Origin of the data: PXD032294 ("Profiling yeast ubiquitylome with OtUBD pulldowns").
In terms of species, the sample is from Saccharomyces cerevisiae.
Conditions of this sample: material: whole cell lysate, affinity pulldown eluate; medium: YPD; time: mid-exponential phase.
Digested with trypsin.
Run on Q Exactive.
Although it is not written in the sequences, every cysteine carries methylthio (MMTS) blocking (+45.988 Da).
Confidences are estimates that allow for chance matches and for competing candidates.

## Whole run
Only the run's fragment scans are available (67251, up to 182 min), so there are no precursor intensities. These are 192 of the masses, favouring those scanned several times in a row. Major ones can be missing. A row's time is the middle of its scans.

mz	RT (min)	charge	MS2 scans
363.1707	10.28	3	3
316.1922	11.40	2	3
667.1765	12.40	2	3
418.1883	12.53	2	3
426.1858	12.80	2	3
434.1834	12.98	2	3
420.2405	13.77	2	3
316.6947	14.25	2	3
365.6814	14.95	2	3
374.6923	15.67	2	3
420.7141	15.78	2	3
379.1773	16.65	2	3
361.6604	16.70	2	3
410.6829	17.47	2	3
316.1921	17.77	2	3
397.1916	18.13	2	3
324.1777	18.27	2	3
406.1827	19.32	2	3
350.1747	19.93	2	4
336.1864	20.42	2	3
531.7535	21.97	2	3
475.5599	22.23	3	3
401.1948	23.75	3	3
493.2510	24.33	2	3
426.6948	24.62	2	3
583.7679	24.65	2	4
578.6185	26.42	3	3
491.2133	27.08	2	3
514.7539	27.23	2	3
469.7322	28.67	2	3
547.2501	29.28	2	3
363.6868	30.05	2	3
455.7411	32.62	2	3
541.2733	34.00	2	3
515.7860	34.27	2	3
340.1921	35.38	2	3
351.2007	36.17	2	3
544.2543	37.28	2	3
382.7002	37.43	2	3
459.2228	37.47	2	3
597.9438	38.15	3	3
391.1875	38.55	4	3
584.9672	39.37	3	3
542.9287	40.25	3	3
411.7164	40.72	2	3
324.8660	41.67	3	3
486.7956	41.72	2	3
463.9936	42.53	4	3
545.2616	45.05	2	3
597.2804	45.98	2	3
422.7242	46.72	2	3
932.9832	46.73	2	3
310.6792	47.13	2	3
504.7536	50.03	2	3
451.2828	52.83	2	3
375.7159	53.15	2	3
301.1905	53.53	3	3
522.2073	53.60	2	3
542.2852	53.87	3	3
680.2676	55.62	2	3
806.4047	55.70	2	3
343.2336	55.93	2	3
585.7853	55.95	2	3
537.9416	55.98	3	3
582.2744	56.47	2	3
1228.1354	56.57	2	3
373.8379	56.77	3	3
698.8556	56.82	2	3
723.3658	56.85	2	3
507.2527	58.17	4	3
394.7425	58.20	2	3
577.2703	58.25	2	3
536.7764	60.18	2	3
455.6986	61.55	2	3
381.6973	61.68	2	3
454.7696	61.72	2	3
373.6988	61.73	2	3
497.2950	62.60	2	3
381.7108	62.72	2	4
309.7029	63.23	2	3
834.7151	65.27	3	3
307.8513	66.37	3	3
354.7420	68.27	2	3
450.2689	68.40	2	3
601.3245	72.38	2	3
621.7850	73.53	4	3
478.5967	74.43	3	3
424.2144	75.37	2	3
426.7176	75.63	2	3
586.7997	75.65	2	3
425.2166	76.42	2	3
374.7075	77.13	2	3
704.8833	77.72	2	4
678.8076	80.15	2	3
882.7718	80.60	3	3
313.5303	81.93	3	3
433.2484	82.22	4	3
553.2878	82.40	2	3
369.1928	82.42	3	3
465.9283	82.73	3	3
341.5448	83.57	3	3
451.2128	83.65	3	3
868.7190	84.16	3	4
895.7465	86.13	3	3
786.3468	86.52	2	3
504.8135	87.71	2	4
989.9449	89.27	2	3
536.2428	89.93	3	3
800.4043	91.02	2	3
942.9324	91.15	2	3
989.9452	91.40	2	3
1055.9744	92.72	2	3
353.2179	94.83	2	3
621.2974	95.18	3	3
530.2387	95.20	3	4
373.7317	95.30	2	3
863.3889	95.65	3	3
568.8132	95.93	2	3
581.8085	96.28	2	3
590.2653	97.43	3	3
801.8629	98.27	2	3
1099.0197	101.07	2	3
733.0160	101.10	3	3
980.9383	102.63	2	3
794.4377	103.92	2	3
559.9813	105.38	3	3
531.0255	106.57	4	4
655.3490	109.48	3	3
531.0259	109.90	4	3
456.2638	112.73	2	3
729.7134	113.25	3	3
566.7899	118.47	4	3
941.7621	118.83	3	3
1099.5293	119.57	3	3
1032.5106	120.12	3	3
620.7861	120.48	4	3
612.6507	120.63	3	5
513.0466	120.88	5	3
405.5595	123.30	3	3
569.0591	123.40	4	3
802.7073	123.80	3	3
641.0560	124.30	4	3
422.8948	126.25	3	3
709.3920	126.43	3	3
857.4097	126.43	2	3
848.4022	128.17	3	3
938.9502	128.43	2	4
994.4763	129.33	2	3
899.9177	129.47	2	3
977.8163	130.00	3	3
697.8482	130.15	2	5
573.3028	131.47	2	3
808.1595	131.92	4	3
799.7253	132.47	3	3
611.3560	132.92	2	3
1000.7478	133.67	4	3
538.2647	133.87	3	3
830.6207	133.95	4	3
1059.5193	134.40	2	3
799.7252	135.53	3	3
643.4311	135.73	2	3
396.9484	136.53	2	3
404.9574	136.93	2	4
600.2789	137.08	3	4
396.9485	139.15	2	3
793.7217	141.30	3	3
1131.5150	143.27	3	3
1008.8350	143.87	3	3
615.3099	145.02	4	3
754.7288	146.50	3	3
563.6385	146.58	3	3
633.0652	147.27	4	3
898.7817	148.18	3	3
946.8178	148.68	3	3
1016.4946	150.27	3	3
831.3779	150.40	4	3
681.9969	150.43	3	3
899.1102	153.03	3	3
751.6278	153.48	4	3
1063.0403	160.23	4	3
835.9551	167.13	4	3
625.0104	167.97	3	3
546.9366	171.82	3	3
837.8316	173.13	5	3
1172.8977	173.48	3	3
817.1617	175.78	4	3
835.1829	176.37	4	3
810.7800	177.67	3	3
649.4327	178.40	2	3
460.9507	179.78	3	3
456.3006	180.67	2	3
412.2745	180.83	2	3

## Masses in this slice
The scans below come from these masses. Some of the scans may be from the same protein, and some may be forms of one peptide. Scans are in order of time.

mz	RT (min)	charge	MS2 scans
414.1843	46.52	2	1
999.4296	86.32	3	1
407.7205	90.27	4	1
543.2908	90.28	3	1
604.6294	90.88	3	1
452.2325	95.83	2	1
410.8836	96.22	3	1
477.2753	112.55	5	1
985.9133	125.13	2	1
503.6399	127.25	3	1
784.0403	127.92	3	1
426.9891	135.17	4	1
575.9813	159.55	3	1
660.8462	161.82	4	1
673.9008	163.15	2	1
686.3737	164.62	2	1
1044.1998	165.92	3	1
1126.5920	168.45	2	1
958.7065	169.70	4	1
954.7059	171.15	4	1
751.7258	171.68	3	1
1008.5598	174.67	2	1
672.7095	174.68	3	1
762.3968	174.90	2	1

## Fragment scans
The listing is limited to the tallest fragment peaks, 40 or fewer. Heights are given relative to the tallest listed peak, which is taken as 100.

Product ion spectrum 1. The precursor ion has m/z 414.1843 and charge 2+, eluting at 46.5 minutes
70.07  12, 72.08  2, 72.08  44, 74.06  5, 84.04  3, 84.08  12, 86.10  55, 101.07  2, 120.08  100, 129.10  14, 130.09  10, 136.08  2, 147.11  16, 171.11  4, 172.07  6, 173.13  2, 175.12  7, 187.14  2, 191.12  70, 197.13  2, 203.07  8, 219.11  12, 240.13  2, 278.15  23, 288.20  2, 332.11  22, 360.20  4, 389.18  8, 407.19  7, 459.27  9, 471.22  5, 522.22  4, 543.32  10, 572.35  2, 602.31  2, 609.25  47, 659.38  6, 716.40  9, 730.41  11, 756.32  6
Peak identities:
- y1 +K, 147.11
- y2 +M, 278.15
- y3 +E, 407.19
- y4 +D, 522.22
- y5 +S, 609.25
- y6 +F, 756.32
- b2 +AF, 219.11
- y1-H2O, 129.10
- y1-NH3, 130.09
- y3-H2O, 389.18
- a2, 191.12
- SD internal, 203.07
- SDE internal, 332.11
- imm E-H2O, 84.04
- imm K-NH3, 84.08
- imm F, 120.08
Proposed peptide: AFSDEMK
ID confidence: 0.99

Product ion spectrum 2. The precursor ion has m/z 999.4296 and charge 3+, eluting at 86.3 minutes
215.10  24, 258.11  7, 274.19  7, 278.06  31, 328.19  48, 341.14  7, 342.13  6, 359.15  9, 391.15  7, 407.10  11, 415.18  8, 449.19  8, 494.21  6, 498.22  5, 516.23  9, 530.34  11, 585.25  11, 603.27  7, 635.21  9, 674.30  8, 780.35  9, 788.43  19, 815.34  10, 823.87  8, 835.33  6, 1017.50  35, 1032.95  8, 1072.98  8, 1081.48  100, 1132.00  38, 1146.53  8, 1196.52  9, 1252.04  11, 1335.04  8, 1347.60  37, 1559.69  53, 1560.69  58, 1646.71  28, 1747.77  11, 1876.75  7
Peak identities:
- y2 +VR, 274.19
- y4 +QK, 530.34
- y6 +EE, 788.43
- y9 +GGD, 1017.50
- y10 +E, 1146.53
- y12 +SN, 1347.60
- y12 2+, 674.30
- y14 +PD, 1559.69
- y14 2+, 780.35
- y15 +S, 1646.71
- y15 2+, 823.87
- y16 +T, 1747.77
- y19 2+ +STE, 1032.95
- y20 2+ +P, 1081.48
- y21 2+ +T, 1132.00
- y22 2+ +E, 1196.52
- y24 2+ +CQ, 1335.04
- b2 +VD, 215.10
- b3 +L, 328.19
- b7, 835.33
- y15-NH3 2+, 815.34
- y23-NH3 2+, 1252.04
- QE internal, 258.11
- CQ internal, 278.06
- QET-H2O internal, 341.14
- QET internal, 359.15
- LCQ internal, 391.15
- CQE internal, 407.10
- ETPS internal, 415.18
- PSTET internal, 516.23
- y14 isotope, 1560.69
Proposed peptide: VDLCQETPSTETSPDSNEGGDEEQKVR
ID confidence: 0.99

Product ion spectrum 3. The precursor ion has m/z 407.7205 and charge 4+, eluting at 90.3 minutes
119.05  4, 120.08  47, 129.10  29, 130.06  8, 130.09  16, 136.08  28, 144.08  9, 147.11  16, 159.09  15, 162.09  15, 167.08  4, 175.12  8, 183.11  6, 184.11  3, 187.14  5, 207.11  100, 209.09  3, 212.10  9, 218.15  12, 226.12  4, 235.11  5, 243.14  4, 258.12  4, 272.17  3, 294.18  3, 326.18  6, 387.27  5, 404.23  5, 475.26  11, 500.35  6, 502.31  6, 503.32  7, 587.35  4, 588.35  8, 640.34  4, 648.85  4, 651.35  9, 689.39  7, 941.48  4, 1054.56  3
Peak identities:
- y1 +K, 147.11
- y2 +A, 218.15
- y3 +W, 404.23
- y4 +A, 475.26
- y5 +I, 588.35
- y6 +T, 689.39
- y8 +DH, 941.48
- y9 +I, 1054.56
- y11 2+ +NK, 648.85
- b2 +SF, 235.11
- y1-H2O, 129.10
- y1-NH3, 130.09
- y11-NH3 2+, 640.34
- a2, 207.11
- PN-CO internal, 184.11
- PN internal, 212.10
- NK internal, 243.14
- AW internal, 258.12
- imm F, 120.08
- imm W, 159.09
Proposed peptide: SFPNKIDHTIAWAK
ID confidence: 0.99

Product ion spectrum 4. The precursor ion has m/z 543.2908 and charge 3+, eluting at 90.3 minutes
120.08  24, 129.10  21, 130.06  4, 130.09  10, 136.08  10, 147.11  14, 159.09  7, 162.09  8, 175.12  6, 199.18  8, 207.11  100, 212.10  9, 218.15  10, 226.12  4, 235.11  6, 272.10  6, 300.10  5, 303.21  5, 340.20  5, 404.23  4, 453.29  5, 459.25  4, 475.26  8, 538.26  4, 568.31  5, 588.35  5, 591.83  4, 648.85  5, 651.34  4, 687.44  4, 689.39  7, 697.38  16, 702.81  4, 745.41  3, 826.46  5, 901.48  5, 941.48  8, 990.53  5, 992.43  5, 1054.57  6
Same neutral mass as scan 3, at another charge and at about the same time. Recurring here: scan 3's y2, y3, y4, y5, y6, y8, y9 and y11 2+.
Peak identities:
- y1 +K, 147.11
- y2 +A, 218.15
- y3 +W, 404.23
- y4 +A, 475.26
- y5 +I, 588.35
- y6 +T, 689.39
- y7 +H, 826.46
- y8 +D, 941.48
- y9 +I, 1054.57
- y10 2+ +K, 591.83
- y11 2+ +N, 648.85
- y12 2+ +P, 697.38
- b2 +SF, 235.11
- y1-H2O, 129.10
- y1-NH3, 130.09
- a2, 207.11
- PN internal, 212.10
- PNK internal, 340.20
- PNKID internal, 568.31
- imm F, 120.08
- imm W, 159.09
Proposed peptide: SFPNKIDHTIAWAK
ID confidence: 0.99

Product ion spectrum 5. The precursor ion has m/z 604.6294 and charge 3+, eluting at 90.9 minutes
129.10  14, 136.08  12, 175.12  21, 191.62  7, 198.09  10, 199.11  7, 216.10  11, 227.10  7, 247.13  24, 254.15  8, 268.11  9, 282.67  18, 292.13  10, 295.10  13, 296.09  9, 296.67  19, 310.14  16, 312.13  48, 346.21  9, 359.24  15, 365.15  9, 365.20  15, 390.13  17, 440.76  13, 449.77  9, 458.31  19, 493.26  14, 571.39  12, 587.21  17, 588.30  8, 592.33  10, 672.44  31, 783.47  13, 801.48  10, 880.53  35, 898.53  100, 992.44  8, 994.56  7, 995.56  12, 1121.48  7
Peak identities:
- y8, 992.44
- y9 +E, 1121.48
- b3 +RAH, 365.20
- b4 +Q, 493.26
- b4 2+, 247.13
- b5 +V, 592.33
- b5 2+, 296.67
- y1-H2O, 129.10
- imm Y, 136.08
Proposed peptide: RAHQVVEDGYEFFSK
ID confidence: 0.90

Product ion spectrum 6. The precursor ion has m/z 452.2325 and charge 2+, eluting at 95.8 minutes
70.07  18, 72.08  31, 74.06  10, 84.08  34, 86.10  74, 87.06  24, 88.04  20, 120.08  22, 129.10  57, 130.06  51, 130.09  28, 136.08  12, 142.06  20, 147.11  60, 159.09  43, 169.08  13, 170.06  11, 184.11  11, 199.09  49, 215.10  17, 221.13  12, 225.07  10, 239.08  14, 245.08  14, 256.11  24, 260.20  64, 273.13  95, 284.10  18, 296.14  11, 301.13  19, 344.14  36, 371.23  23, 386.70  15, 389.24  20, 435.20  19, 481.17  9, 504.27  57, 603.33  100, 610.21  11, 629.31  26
Peak identities:
- y1 +K, 147.11
- y2 +L, 260.20
- y3 +E, 389.24
- y4 +D, 504.27
- y5 +V, 603.33
- b2 +NW, 301.13
- y1-H2O, 129.10
- y1-NH3, 130.09
- y3-H2O, 371.23
- y6-NH3 2+, 386.70
- b2-NH3, 284.10
- a1, 87.06
- a2, 273.13
- VD internal, 215.10
- DE internal, 245.08
- VDE internal, 344.14
- imm V, 72.08
- imm K-NH3, 84.08
- imm L/I, 86.10
- imm D, 88.04
- imm W, 159.09
Proposed peptide: NWVDELK
ID confidence: 0.99

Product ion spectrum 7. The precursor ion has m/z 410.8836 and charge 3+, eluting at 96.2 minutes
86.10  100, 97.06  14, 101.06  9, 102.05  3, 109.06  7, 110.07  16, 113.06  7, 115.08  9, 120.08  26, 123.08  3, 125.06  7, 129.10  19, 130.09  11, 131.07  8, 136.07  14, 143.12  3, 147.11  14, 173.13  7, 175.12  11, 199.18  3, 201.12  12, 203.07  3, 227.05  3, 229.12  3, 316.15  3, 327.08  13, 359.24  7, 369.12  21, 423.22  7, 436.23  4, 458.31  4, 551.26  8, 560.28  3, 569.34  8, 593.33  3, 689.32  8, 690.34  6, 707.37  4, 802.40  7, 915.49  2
Peak identities:
- y1 +K, 147.11
- y3 +FE, 423.22
- y4 +H, 560.28
- y5 +E, 689.32
- y6 +I, 802.40
- y7 +L, 915.49
- b2 +LS, 201.12
- b3 +D, 316.15
- y1-H2O, 129.10
- y1-NH3, 130.09
- a2, 173.13
- SD internal, 203.07
- DL internal, 229.12
- imm L/I, 86.10
- imm E, 102.05
- imm H, 110.07
- imm F, 120.08
Proposed peptide: LSDLIEHFEK
ID confidence: 0.99

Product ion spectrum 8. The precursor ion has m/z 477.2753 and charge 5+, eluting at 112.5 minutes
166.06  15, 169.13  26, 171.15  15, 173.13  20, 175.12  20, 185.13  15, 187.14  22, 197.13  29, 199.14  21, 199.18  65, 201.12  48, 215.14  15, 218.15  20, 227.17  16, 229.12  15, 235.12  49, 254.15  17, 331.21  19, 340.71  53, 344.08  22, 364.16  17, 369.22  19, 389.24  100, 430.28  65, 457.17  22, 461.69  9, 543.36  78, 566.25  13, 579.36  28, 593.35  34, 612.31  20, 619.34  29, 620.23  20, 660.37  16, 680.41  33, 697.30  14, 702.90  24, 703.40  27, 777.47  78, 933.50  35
Peak identities:
- y1 +R, 175.12
- y3 +VG, 331.21
- y4 +V, 430.28
- y5 +I, 543.36
- y6 +H, 680.41
- y6 2+, 340.71
- y7 +P, 777.47
- y7 2+, 389.24
- b2 +LI, 227.17
- a2, 199.18
- VP-CO internal, 169.13
- VV-CO internal, 171.15
- TV-CO internal, 173.13
- VP internal, 197.13
- VV internal, 199.14
- TV internal, 201.12
- ID internal, 229.12
- PH internal, 235.12
Proposed peptide: LIEHEKIDLNTTVVPHIVVGR
ID confidence: 0.90

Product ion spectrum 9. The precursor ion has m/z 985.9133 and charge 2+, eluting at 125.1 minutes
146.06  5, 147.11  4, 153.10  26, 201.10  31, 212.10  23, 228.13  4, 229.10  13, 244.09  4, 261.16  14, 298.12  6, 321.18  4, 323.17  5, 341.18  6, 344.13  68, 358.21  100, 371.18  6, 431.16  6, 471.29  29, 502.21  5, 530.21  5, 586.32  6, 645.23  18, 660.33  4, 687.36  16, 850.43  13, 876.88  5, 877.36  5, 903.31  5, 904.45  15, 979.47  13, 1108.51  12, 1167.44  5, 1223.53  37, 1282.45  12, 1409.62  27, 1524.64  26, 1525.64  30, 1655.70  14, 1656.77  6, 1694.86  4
Peak identities:
- y1 +K, 147.11
- y2 +N, 261.16
- y3 +P, 358.21
- y4 +L, 471.29
- y5 +D, 586.32
- y6 +T, 687.36
- y7 +Y, 850.43
- y8 +E, 979.47
- y9 +E, 1108.51
- y10 +D, 1223.53
- y11 +W, 1409.62
- y12 +D, 1524.64
- y13 +M, 1655.70
- y14 2+ +P, 876.88
- y3-NH3, 341.18
- b3-H2O, 298.12
- PM-CO internal, 201.10
- PN internal, 212.10
- PM internal, 229.10
- PMD internal, 344.13
- WDE internal, 431.16
- PMDW internal, 530.21
- PMDWD internal, 645.23
- y12 isotope, 1525.64
Proposed peptide: MSPMDWDEEYTDLPNK
ID confidence: 0.99

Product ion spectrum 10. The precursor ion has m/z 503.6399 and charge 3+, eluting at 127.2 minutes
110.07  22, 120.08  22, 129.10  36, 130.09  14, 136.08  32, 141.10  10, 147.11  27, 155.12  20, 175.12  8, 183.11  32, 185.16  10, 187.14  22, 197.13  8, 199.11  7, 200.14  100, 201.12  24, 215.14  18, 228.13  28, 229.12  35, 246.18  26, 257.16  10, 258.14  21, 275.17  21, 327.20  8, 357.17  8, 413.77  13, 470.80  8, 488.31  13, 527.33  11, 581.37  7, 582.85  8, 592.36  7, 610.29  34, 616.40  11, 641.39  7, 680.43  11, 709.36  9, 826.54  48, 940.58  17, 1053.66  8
Peak identities:
- y1 +K, 147.11
- y2 +V, 246.18
- y4 +LE, 488.31
- y5 +K, 616.40
- y7 +PL, 826.54
- y7 2+, 413.77
- y8 +N, 940.58
- y8 2+, 470.80
- y9 +I, 1053.66
- y9 2+, 527.33
- y11 2+ +VE, 641.39
- b2 +NL, 228.13
- b3 +V, 327.20
- y1-H2O, 129.10
- y1-NH3, 130.09
- y10-H2O 2+, 582.85
- a2, 200.14
- VE-CO internal, 201.12
- VE internal, 229.12
- EIN internal, 357.17
- PLKLE internal, 581.37
- PLKLEV internal, 680.43
Proposed peptide: NLVEINPLKLEVK
ID confidence: 0.99

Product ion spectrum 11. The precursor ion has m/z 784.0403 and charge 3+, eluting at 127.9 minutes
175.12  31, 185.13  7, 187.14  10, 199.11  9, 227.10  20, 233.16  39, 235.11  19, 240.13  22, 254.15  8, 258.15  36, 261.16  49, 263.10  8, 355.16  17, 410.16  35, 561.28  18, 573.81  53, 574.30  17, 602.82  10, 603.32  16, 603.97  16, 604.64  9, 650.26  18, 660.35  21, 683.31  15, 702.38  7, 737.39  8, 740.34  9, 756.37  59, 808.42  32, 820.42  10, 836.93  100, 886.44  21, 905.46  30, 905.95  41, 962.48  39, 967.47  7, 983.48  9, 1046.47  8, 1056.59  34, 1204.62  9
Peak identities:
- y1 +R, 175.12
- y9 2+, 573.81
- y14 2+, 808.42
- y15 2+ +G, 836.93
- y16 2+ +H, 905.46
- b2 +IF, 261.16
- b3 +C, 410.16
- a2, 233.16
- GLS-H2O internal, 240.13
- GLS internal, 258.15
Proposed peptide: IFCMHGGLSPDLNSMEQIRR
ID confidence: 0.90

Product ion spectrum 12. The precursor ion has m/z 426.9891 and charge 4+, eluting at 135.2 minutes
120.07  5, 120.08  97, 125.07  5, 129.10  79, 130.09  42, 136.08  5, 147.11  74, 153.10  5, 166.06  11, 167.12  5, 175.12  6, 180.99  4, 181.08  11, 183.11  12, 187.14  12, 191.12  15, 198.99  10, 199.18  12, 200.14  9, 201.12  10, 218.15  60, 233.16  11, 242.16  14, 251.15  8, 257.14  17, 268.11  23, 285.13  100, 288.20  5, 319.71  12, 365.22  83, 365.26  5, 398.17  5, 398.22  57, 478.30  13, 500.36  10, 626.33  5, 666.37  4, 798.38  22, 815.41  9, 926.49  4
Peak identities:
- y1 +K, 147.11
- y2 +A, 218.15
- y3 +F, 365.22
- y3 2+, 183.11
- y4 +L, 478.30
- b2 +FH, 285.13
- b3 +L, 398.22
- b5 +LD, 626.33
- b7 +GD, 798.38
- y1-H2O, 129.10
- y1-NH3, 130.09
- y2-H2O, 200.14
- y2-NH3, 201.12
- a2, 257.14
- HL internal, 251.15
- imm F, 120.08
Proposed peptide: FHLLDGDKISTLFAK
ID confidence: 0.99

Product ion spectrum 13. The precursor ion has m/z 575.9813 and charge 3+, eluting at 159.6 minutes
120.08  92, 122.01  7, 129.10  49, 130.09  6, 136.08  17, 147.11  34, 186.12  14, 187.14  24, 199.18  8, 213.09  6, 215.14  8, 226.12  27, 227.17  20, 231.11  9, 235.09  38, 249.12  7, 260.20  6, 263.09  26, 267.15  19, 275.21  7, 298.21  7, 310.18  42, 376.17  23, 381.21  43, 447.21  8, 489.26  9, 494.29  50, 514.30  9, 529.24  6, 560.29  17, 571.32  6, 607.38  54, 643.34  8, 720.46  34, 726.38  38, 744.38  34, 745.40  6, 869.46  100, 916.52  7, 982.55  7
Peak identities:
- y1 +K, 147.11
- y2 +Y, 310.18
- y3 +A, 381.21
- y4 +L, 494.29
- y5 +L, 607.38
- y6 +L, 720.46
- y7 +C, 869.46
- y8 +I, 982.55
- b2 +GK, 186.12
- b5 +QSL, 514.30
- b6 +E, 643.34
- b7 +T, 744.38
- y1-H2O, 129.10
- y1-NH3, 130.09
- b7-H2O, 726.38
- TI-CO internal, 187.14
- LL-CO internal, 199.18
- TI internal, 215.14
- LL internal, 227.17
- IC-CO internal, 235.09
- IC internal, 263.09
- LLA internal, 298.21
- ICL internal, 376.17
- ICLL internal, 489.26
- imm Y, 136.08
Proposed peptide: GKQSLETICLLLAYK
ID confidence: 0.99

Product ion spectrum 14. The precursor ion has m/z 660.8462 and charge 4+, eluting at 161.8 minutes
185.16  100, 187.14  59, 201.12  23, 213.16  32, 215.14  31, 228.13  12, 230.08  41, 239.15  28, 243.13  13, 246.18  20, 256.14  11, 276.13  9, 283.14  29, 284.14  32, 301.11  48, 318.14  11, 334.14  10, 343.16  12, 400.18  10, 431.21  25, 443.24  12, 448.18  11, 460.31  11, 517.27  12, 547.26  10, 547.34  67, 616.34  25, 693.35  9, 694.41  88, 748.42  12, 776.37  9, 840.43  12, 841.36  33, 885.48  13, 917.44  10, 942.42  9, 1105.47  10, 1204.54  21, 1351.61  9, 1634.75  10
Peak identities:
- y2 +VK, 246.18
- y4 +TI, 460.31
- y5 +S, 547.34
- y6 +F, 694.41
- b16 2+, 917.44
- PWF internal, 431.21
Proposed peptide: AKPWFVYTPMHGVGFDIFSTIVK
ID confidence: 0.60

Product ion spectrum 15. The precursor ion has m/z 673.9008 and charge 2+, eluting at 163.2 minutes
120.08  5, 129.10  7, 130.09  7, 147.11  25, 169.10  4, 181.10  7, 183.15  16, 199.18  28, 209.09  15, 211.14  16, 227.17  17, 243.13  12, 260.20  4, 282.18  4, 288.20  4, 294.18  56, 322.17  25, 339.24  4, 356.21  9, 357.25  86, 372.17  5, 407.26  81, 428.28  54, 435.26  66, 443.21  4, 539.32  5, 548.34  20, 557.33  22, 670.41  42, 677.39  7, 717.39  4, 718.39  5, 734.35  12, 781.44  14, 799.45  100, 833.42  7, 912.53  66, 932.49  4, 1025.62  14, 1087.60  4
Peak identities:
- y1 +K, 147.11
- y2 +I, 260.20
- y3 +P, 357.25
- y4 +A, 428.28
- y5 +E, 557.33
- y6 +L, 670.41
- y7 +E, 799.45
- y8 +L, 912.53
- y9 +L, 1025.62
- b2 +(pyro)-QP, 209.09
- b3 +I, 322.17
- b4 +L, 435.26
- b5 +L, 548.34
- b10, 1087.60
- y1-H2O, 129.10
- y1-NH3, 130.09
- y3-H2O, 339.24
- y5-H2O, 539.32
- y7-H2O, 781.44
- a2, 181.10
- a3, 294.18
- a4, 407.26
- AP internal, 169.10
- PI-CO internal, 183.15
- IL-CO internal, 199.18
- PI internal, 211.14
- IL internal, 227.17
- LE internal, 243.13
- API internal, 282.18
- LLE internal, 356.21
- ELE internal, 372.17
- ELEA internal, 443.21
Proposed peptide: (pyro)-QPILLELEAPIK
ID confidence: 0.99

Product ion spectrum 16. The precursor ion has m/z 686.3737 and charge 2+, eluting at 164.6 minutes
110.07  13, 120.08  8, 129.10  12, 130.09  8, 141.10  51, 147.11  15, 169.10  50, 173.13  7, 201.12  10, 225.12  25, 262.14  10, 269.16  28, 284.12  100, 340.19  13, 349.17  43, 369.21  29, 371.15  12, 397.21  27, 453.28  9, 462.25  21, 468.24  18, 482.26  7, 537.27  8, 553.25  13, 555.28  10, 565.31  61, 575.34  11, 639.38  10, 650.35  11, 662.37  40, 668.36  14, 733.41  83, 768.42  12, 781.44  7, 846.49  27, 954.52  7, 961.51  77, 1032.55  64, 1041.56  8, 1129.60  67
Peak identities:
- y1 +K, 147.11
- y2 +D, 262.14
- y3 +S, 349.17
- y4 +I, 462.25
- y5 +L, 575.34
- y6 +S, 662.37
- y7 +A, 733.41
- y8 +I, 846.49
- y9 +D, 961.51
- y10 +A, 1032.55
- y11 +P, 1129.60
- y11 2+, 565.31
- y1-H2O, 129.10
- y1-NH3, 130.09
- b2-H2O, 225.12
- PA-CO internal, 141.10
- PA internal, 169.10
- SL-CO internal, 173.13
- SL internal, 201.12
- PAD internal, 284.12
- IPAD internal, 397.21
- PADIA internal, 468.24
- PADIAS internal, 555.28
Proposed peptide: (ac)-SIPADIASLISDK
ID confidence: 0.99

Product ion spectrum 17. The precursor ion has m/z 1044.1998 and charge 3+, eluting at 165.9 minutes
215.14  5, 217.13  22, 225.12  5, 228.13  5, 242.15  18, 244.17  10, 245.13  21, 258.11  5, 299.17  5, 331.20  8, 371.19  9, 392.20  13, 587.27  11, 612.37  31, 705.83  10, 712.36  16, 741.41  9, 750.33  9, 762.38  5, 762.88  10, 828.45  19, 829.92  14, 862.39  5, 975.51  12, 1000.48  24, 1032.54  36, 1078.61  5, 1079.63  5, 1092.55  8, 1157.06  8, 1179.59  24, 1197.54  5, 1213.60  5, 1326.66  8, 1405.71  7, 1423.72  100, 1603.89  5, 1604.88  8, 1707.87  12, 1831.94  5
Peak identities:
- y2 +PK, 244.17
- y3 +S, 331.20
- y6 +PIA, 612.37
- y7 +E, 741.41
- y8 +S, 828.45
- y9 +F, 975.51
- y10 +G, 1032.54
- y11 +F, 1179.59
- y12 +F, 1326.66
- y13 +P, 1423.72
- y13 2+, 712.36
- b5, 587.27
- b6 +Y, 750.33
- b10, 1197.54
- b12 2+ +VN, 705.83
- b13 2+ +L, 762.38
- b15 +AL, 1707.87
- y13-H2O, 1405.71
- PF-CO internal, 217.13
- NL internal, 228.13
- PF internal, 245.13
- EQ internal, 258.11
- NLA internal, 299.17
- IEQ internal, 371.19
- PFF internal, 392.20
Proposed peptide: TDIEQYKN(deam)GFVNLALPFFGFSEPIASPK
ID confidence: 0.85

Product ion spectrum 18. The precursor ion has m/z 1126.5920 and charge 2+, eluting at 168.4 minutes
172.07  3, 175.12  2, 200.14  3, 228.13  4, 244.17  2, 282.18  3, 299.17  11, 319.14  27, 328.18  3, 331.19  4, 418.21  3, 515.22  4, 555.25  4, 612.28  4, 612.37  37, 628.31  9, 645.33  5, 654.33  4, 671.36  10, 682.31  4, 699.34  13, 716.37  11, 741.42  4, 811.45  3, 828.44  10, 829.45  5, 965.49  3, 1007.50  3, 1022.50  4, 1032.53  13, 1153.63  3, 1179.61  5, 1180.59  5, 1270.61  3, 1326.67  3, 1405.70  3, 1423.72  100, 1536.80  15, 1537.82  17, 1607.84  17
Relative to scan 17, this peptide measures about 878.41 Da lighter. The peaks in common include that scan's y3, y6, y7, y8, y10, y11, y12 and y13. Moved by the same mass: that scan's b10 to 319.14 (b3 here), b15 to 829.45 (b8 here).
Peak identities:
- y2 +PK, 244.17
- y3 +S, 331.19
- y6 +PIA, 612.37
- y7 +E, 741.42
- y8 +S, 828.44
- y10 +GF, 1032.53
- y11 +F, 1179.61
- y12 +F, 1326.67
- y13 +P, 1423.72
- y14 +L, 1536.80
- y15 +A, 1607.84
- b2 +NG, 172.07
- b3 +F, 319.14
- b4 +V, 418.21
- b6 +NL, 645.33
- b7 +A, 716.37
- b8 +L, 829.45
- y13-H2O, 1405.70
- b5-NH3, 515.22
- b6-NH3, 628.31
- b7-NH3, 699.34
- b8-H2O, 811.45
- NL-CO internal, 200.14
- NL internal, 228.13
- ALP internal, 282.18
- NLA internal, 299.17
Proposed peptide: NGFVNLALPFFGFSEPIASPK
ID confidence: 0.99

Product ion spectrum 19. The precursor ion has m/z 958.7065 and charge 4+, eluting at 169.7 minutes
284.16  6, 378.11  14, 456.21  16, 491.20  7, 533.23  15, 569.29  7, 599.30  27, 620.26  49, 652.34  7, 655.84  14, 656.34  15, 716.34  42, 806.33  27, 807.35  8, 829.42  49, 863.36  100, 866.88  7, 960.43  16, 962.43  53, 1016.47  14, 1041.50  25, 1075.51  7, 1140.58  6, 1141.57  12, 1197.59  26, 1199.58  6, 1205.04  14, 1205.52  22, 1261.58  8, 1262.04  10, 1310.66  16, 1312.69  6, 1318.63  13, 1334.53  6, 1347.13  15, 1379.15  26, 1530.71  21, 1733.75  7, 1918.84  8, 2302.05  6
Peak identities:
- y4, 533.23
- y5 +S, 620.26
- y6 +W, 806.33
- y7 +G, 863.36
- y8 +V, 962.43
- y9 +I, 1075.51
- y11 +KD, 1318.63
- y13 +PD, 1530.71
- y15 2+ +SD, 866.88
- y16 +W, 1918.84
- y17 2+ +L, 1016.47
- y20 2+ +CDL, 1205.04
- y21 2+ +L, 1261.58
- b6, 716.34
- b7 +I, 829.42
- b9 +PD, 1041.50
- b10 +V, 1140.58
- b11 +G, 1197.59
- b11 2+, 599.30
- b12 +L, 1310.66
- b12 2+, 655.84
- b20, 2302.05
- b24 2+, 1379.15
- b6-CH4SO, 652.34
- LCD internal, 378.11
- DPDK internal, 456.21
- LLCD internal, 491.20
- PDKDI internal, 569.29
Proposed peptide: VM(ox)RPTDIPDVGLLCDLLWSDPDKDIVGWSENDR
ID confidence: 0.99

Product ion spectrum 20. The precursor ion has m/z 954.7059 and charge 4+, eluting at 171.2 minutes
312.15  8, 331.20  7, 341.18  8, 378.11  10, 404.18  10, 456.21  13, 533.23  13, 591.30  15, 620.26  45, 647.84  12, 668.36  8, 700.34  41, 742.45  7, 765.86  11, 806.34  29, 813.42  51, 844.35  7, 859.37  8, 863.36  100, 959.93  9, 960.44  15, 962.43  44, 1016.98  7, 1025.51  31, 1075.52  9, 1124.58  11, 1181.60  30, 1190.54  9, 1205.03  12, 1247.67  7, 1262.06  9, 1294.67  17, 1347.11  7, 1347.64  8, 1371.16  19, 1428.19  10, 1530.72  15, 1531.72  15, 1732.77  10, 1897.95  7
Against scan 19, this peptide measures about 16.00 Da lighter. The peaks in common include scan 19's y4, y5, y6, y7, y8, y9, y13 and y20 2+. Shifted by that mass: scan 19's b6 to 700.34, b7 to 813.42, b9 to 1025.51, b10 to 1124.58, b11 to 1181.60.
Peak identities:
- y3 +NDR, 404.18
- y4 +E, 533.23
- y5 +S, 620.26
- y6 +W, 806.34
- y7 +G, 863.36
- y8 +V, 962.43
- y9 +I, 1075.52
- y10 +D, 1190.54
- y13 +PDK, 1530.72
- y13 2+, 765.86
- y15 +SD, 1732.77
- y16 2+ +W, 959.93
- y20 2+, 1205.03
- b6, 700.34
- b7 +I, 813.42
- b9 +PD, 1025.51
- b10 +V, 1124.58
- b11 +G, 1181.60
- b11 2+, 591.30
- b12 +L, 1294.67
- b12 2+, 647.84
- b17, 1897.95
- b24 2+, 1371.16
- PDV internal, 312.15
- PDK internal, 341.18
- LCD internal, 378.11
- DPDK internal, 456.21
- PDKDIV internal, 668.36
- y16 2+ isotope, 960.44
- y13 isotope, 1531.72
Proposed peptide: VMRPTDIPDVGLLCDLLWSDPDKDIVGWSENDR
ID confidence: 0.99

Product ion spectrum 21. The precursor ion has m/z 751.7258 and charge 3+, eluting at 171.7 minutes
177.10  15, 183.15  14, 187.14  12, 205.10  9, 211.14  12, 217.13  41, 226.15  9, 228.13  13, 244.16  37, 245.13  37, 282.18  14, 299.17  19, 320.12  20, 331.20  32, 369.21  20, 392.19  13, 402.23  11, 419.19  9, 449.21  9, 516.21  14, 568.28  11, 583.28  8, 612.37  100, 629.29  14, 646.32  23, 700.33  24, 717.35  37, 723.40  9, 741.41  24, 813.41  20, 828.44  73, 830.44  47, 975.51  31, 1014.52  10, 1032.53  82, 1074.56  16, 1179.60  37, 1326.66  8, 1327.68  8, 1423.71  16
Against scan 18, this peptide measures about 0.99 Da heavier. The peaks in common include that scan's y3, y6, y7, y8, y10, y11, y12 and y13. Shifted by that mass: that scan's b3 to 320.12, b4 to 419.19, b6 to 646.32, b7 to 717.35, b8 to 830.44.
Peak identities:
- y2 +PK, 244.16
- y3 +S, 331.20
- y4 +A, 402.23
- y6 +PI, 612.37
- y7 +E, 741.41
- y8 +S, 828.44
- y9 +F, 975.51
- y10 +G, 1032.53
- y11 +F, 1179.60
- y12 +F, 1326.66
- y13 +P, 1423.71
- b3 +N(deam)GF, 320.12
- b4 +V, 419.19
- b6 +NL, 646.32
- b7 +A, 717.35
- b8 +L, 830.44
- b10 +PF, 1074.56
- y2-H2O, 226.15
- y7-H2O, 723.40
- y10-H2O, 1014.52
- b5-NH3, 516.21
- b6-NH3, 629.29
- b7-NH3, 700.33
- b8-NH3, 813.41
- GF-CO internal, 177.10
- LP-CO internal, 183.15
- GF internal, 205.10
- LP internal, 211.14
- PF-CO internal, 217.13
- NL internal, 228.13
- PF internal, 245.13
- ALP internal, 282.18
- NLA internal, 299.17
- PIAS internal, 369.21
- PFF internal, 392.19
- PFFG internal, 449.21
Proposed peptide: N(deam)GFVNLALPFFGFSEPIASPK
ID confidence: 0.90

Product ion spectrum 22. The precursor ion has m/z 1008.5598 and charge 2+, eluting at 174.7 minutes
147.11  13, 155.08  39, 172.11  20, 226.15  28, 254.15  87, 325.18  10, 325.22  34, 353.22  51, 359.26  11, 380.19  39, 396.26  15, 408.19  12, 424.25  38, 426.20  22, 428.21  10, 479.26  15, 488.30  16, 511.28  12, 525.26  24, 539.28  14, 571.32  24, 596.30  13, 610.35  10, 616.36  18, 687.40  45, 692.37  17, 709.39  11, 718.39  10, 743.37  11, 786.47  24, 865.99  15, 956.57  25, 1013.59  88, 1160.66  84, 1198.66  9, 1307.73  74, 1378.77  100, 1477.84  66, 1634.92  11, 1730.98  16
Peak identities:
- y1 +K, 147.11
- y3 +VL, 359.26
- y4 +E, 488.30
- y5 +Q, 616.36
- y6 +A, 687.40
- y7 +V, 786.47
- y9 +GL, 956.57
- y10 +G, 1013.59
- y11 +F, 1160.66
- y12 +F, 1307.73
- y13 +A, 1378.77
- y14 +V, 1477.84
- y17 +PGV, 1730.98
- y17 2+, 865.99
- b6, 539.28
- b8 +VA, 709.39
- a6, 511.28
- PG internal, 155.08
- PGV internal, 254.15
- PGVV internal, 353.22
- PGVVA internal, 424.25
- VAQE internal, 428.21
- PGVVAF internal, 571.32
Proposed peptide: GDIPGVVAFFGGLVAQEVLK
ID confidence: 0.99

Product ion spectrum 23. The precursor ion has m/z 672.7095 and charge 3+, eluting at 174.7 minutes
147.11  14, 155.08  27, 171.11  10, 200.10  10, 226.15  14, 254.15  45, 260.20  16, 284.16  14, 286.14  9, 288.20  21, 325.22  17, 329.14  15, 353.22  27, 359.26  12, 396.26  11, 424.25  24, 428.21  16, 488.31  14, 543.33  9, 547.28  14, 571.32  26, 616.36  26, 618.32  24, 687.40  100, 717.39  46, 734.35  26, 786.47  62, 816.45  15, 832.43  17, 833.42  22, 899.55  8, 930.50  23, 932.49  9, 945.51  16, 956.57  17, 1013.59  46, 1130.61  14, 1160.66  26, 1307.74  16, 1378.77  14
The same neutral mass as scan 22, in a different charge state and at about the same time. Recurring here: that scan's y5, y6, y7, y9, y10, y11, y12 and y13.
Peak identities:
- y1 +K, 147.11
- y2 +L, 260.20
- y3 +V, 359.26
- y4 +E, 488.31
- y5 +Q, 616.36
- y6 +A, 687.40
- y7 +V, 786.47
- y8 +L, 899.55
- y9 +G, 956.57
- y10 +G, 1013.59
- y11 +F, 1160.66
- y12 +F, 1307.74
- y13 +A, 1378.77
- b3 +GDI, 286.14
- PG internal, 155.08
- VA internal, 171.11
- AQ internal, 200.10
- PGV internal, 254.15
- AQE internal, 329.14
- PGVV internal, 353.22
- PGVVA internal, 424.25
- VAQE internal, 428.21
- PGVVAF internal, 571.32
Proposed peptide: GDIPGVVAFFGGLVAQEVLK
ID confidence: 0.99

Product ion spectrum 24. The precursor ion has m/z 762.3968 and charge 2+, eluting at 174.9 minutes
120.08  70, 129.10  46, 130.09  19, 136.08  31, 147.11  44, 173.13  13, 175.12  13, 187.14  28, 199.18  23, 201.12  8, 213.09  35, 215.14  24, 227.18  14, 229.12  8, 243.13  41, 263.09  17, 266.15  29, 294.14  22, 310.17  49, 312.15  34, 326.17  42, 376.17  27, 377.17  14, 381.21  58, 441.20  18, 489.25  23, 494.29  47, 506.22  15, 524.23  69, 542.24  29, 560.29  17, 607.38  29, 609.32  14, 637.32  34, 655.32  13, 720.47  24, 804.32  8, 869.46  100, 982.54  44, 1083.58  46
Compared with scan 13, this peptide measures about 202.14 Da lighter. Recurring here: scan 13's y1, y2, y3, y4, y5, y6, y7 and y8. Shifted by that mass: that scan's b5 to 312.15 (b3 here), b6 to 441.20 (b4 here), b7 to 542.24 (b5 here).
Peak identities:
- y1 +K, 147.11
- y2 +Y, 310.17
- y3 +A, 381.21
- y4 +L, 494.29
- y5 +L, 607.38
- y6 +L, 720.47
- y7 +C, 869.46
- y8 +I, 982.54
- y9 +T, 1083.58
- b3 +(pyro)-QSL, 312.15
- b4 +E, 441.20
- b5 +T, 542.24
- b6 +I, 655.32
- b7 +C, 804.32
- y1-H2O, 129.10
- y1-NH3, 130.09
- b3-H2O, 294.14
- b5-H2O, 524.23
- b6-H2O, 637.32
- SL-CO internal, 173.13
- TI-CO internal, 187.14
- LL-CO internal, 199.18
- SL internal, 201.12
- TI internal, 215.14
- LL internal, 227.18
- LE internal, 243.13
- IC internal, 263.09
- ICL internal, 376.17
- ICLL internal, 489.25
- imm Y, 136.08
Proposed peptide: (pyro)-QSLETICLLLAYK
ID confidence: 0.99

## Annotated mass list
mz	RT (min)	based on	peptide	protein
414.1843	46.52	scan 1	AFSDEMK	APA1
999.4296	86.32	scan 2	VDLCQETPSTETSPDSNEGGDEEQKVR	YPT52
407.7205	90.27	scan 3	SFPNKIDHTIAWAK	UBA1
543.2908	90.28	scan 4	SFPNKIDHTIAWAK	UBA1
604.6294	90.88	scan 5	RAHQVVEDGYEFFSK	GLC7
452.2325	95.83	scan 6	NWVDELK	YPT52
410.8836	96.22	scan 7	LSDLIEHFEK	UBA1
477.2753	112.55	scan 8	LIEHEKIDLNTTVVPHIVVGR	PCM1
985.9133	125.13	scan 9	MSPMDWDEEYTDLPNK	PCM1
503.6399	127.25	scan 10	NLVEINPLKLEVK	PRM15
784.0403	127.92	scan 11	IFCMHGGLSPDLNSMEQIRR	GLC7
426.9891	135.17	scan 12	FHLLDGDKISTLFAK	PCM1
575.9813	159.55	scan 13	GKQSLETICLLLAYK	GLC7
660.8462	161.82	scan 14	AKPWFVYTPMHGVGFDIFSTIVK (uncertain)	PRM15, if the peptide is right
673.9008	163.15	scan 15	(pyro)-QPILLELEAPIK	GLC7
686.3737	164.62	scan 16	(ac)-SIPADIASLISDK	APA1
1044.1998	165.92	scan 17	TDIEQYKN(deam)GFVNLALPFFGFSEPIASPK	UBA1
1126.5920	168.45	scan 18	NGFVNLALPFFGFSEPIASPK	UBA1
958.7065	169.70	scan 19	VM(ox)RPTDIPDVGLLCDLLWSDPDKDIVGWSENDR	GLC7
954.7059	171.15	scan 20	VMRPTDIPDVGLLCDLLWSDPDKDIVGWSENDR	GLC7
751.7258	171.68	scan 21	N(deam)GFVNLALPFFGFSEPIASPK	UBA1
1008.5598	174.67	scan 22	GDIPGVVAFFGGLVAQEVLK	UBA1
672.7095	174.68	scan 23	GDIPGVVAFFGGLVAQEVLK	UBA1
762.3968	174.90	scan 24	(pyro)-QSLETICLLLAYK	GLC7

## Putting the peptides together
- Scans 1 and 16: 2 peptides of Protein APA1 (APA1, P16550). These scans cover residues 2-14 and 263-269 of its 321 residues.
- Scans 2 and 6: 2 peptides of GTP-binding protein YPT52 (YPT52, P36018). These scans cover residues 104-110 and 127-153 of its 234 residues.
- Scans 3, 4, 7, 17, 18, 21, 22 and 23: 5 peptides of Ubiquitin-activating enzyme E1 1 (UBA1, P22515). These scans cover residues 357-376, 604-617, 889-916 and 939-948 of its 1024 residues.
- Scans 5, 11, 13, 15, 19, 20 and 24: 6 peptides of Serine/threonine-protein phosphatase PP1-2 (GLC7, P32598). These scans cover residues 48-59, 96-110, 168-220 and 245-259 of its 312 residues.
- Scans 8, 9 and 12: 3 peptides of Phosphoacetylglucosamine mutase (PCM1, P38628). These scans cover residues 117-137, 315-329 and 461-476 of its 557 residues.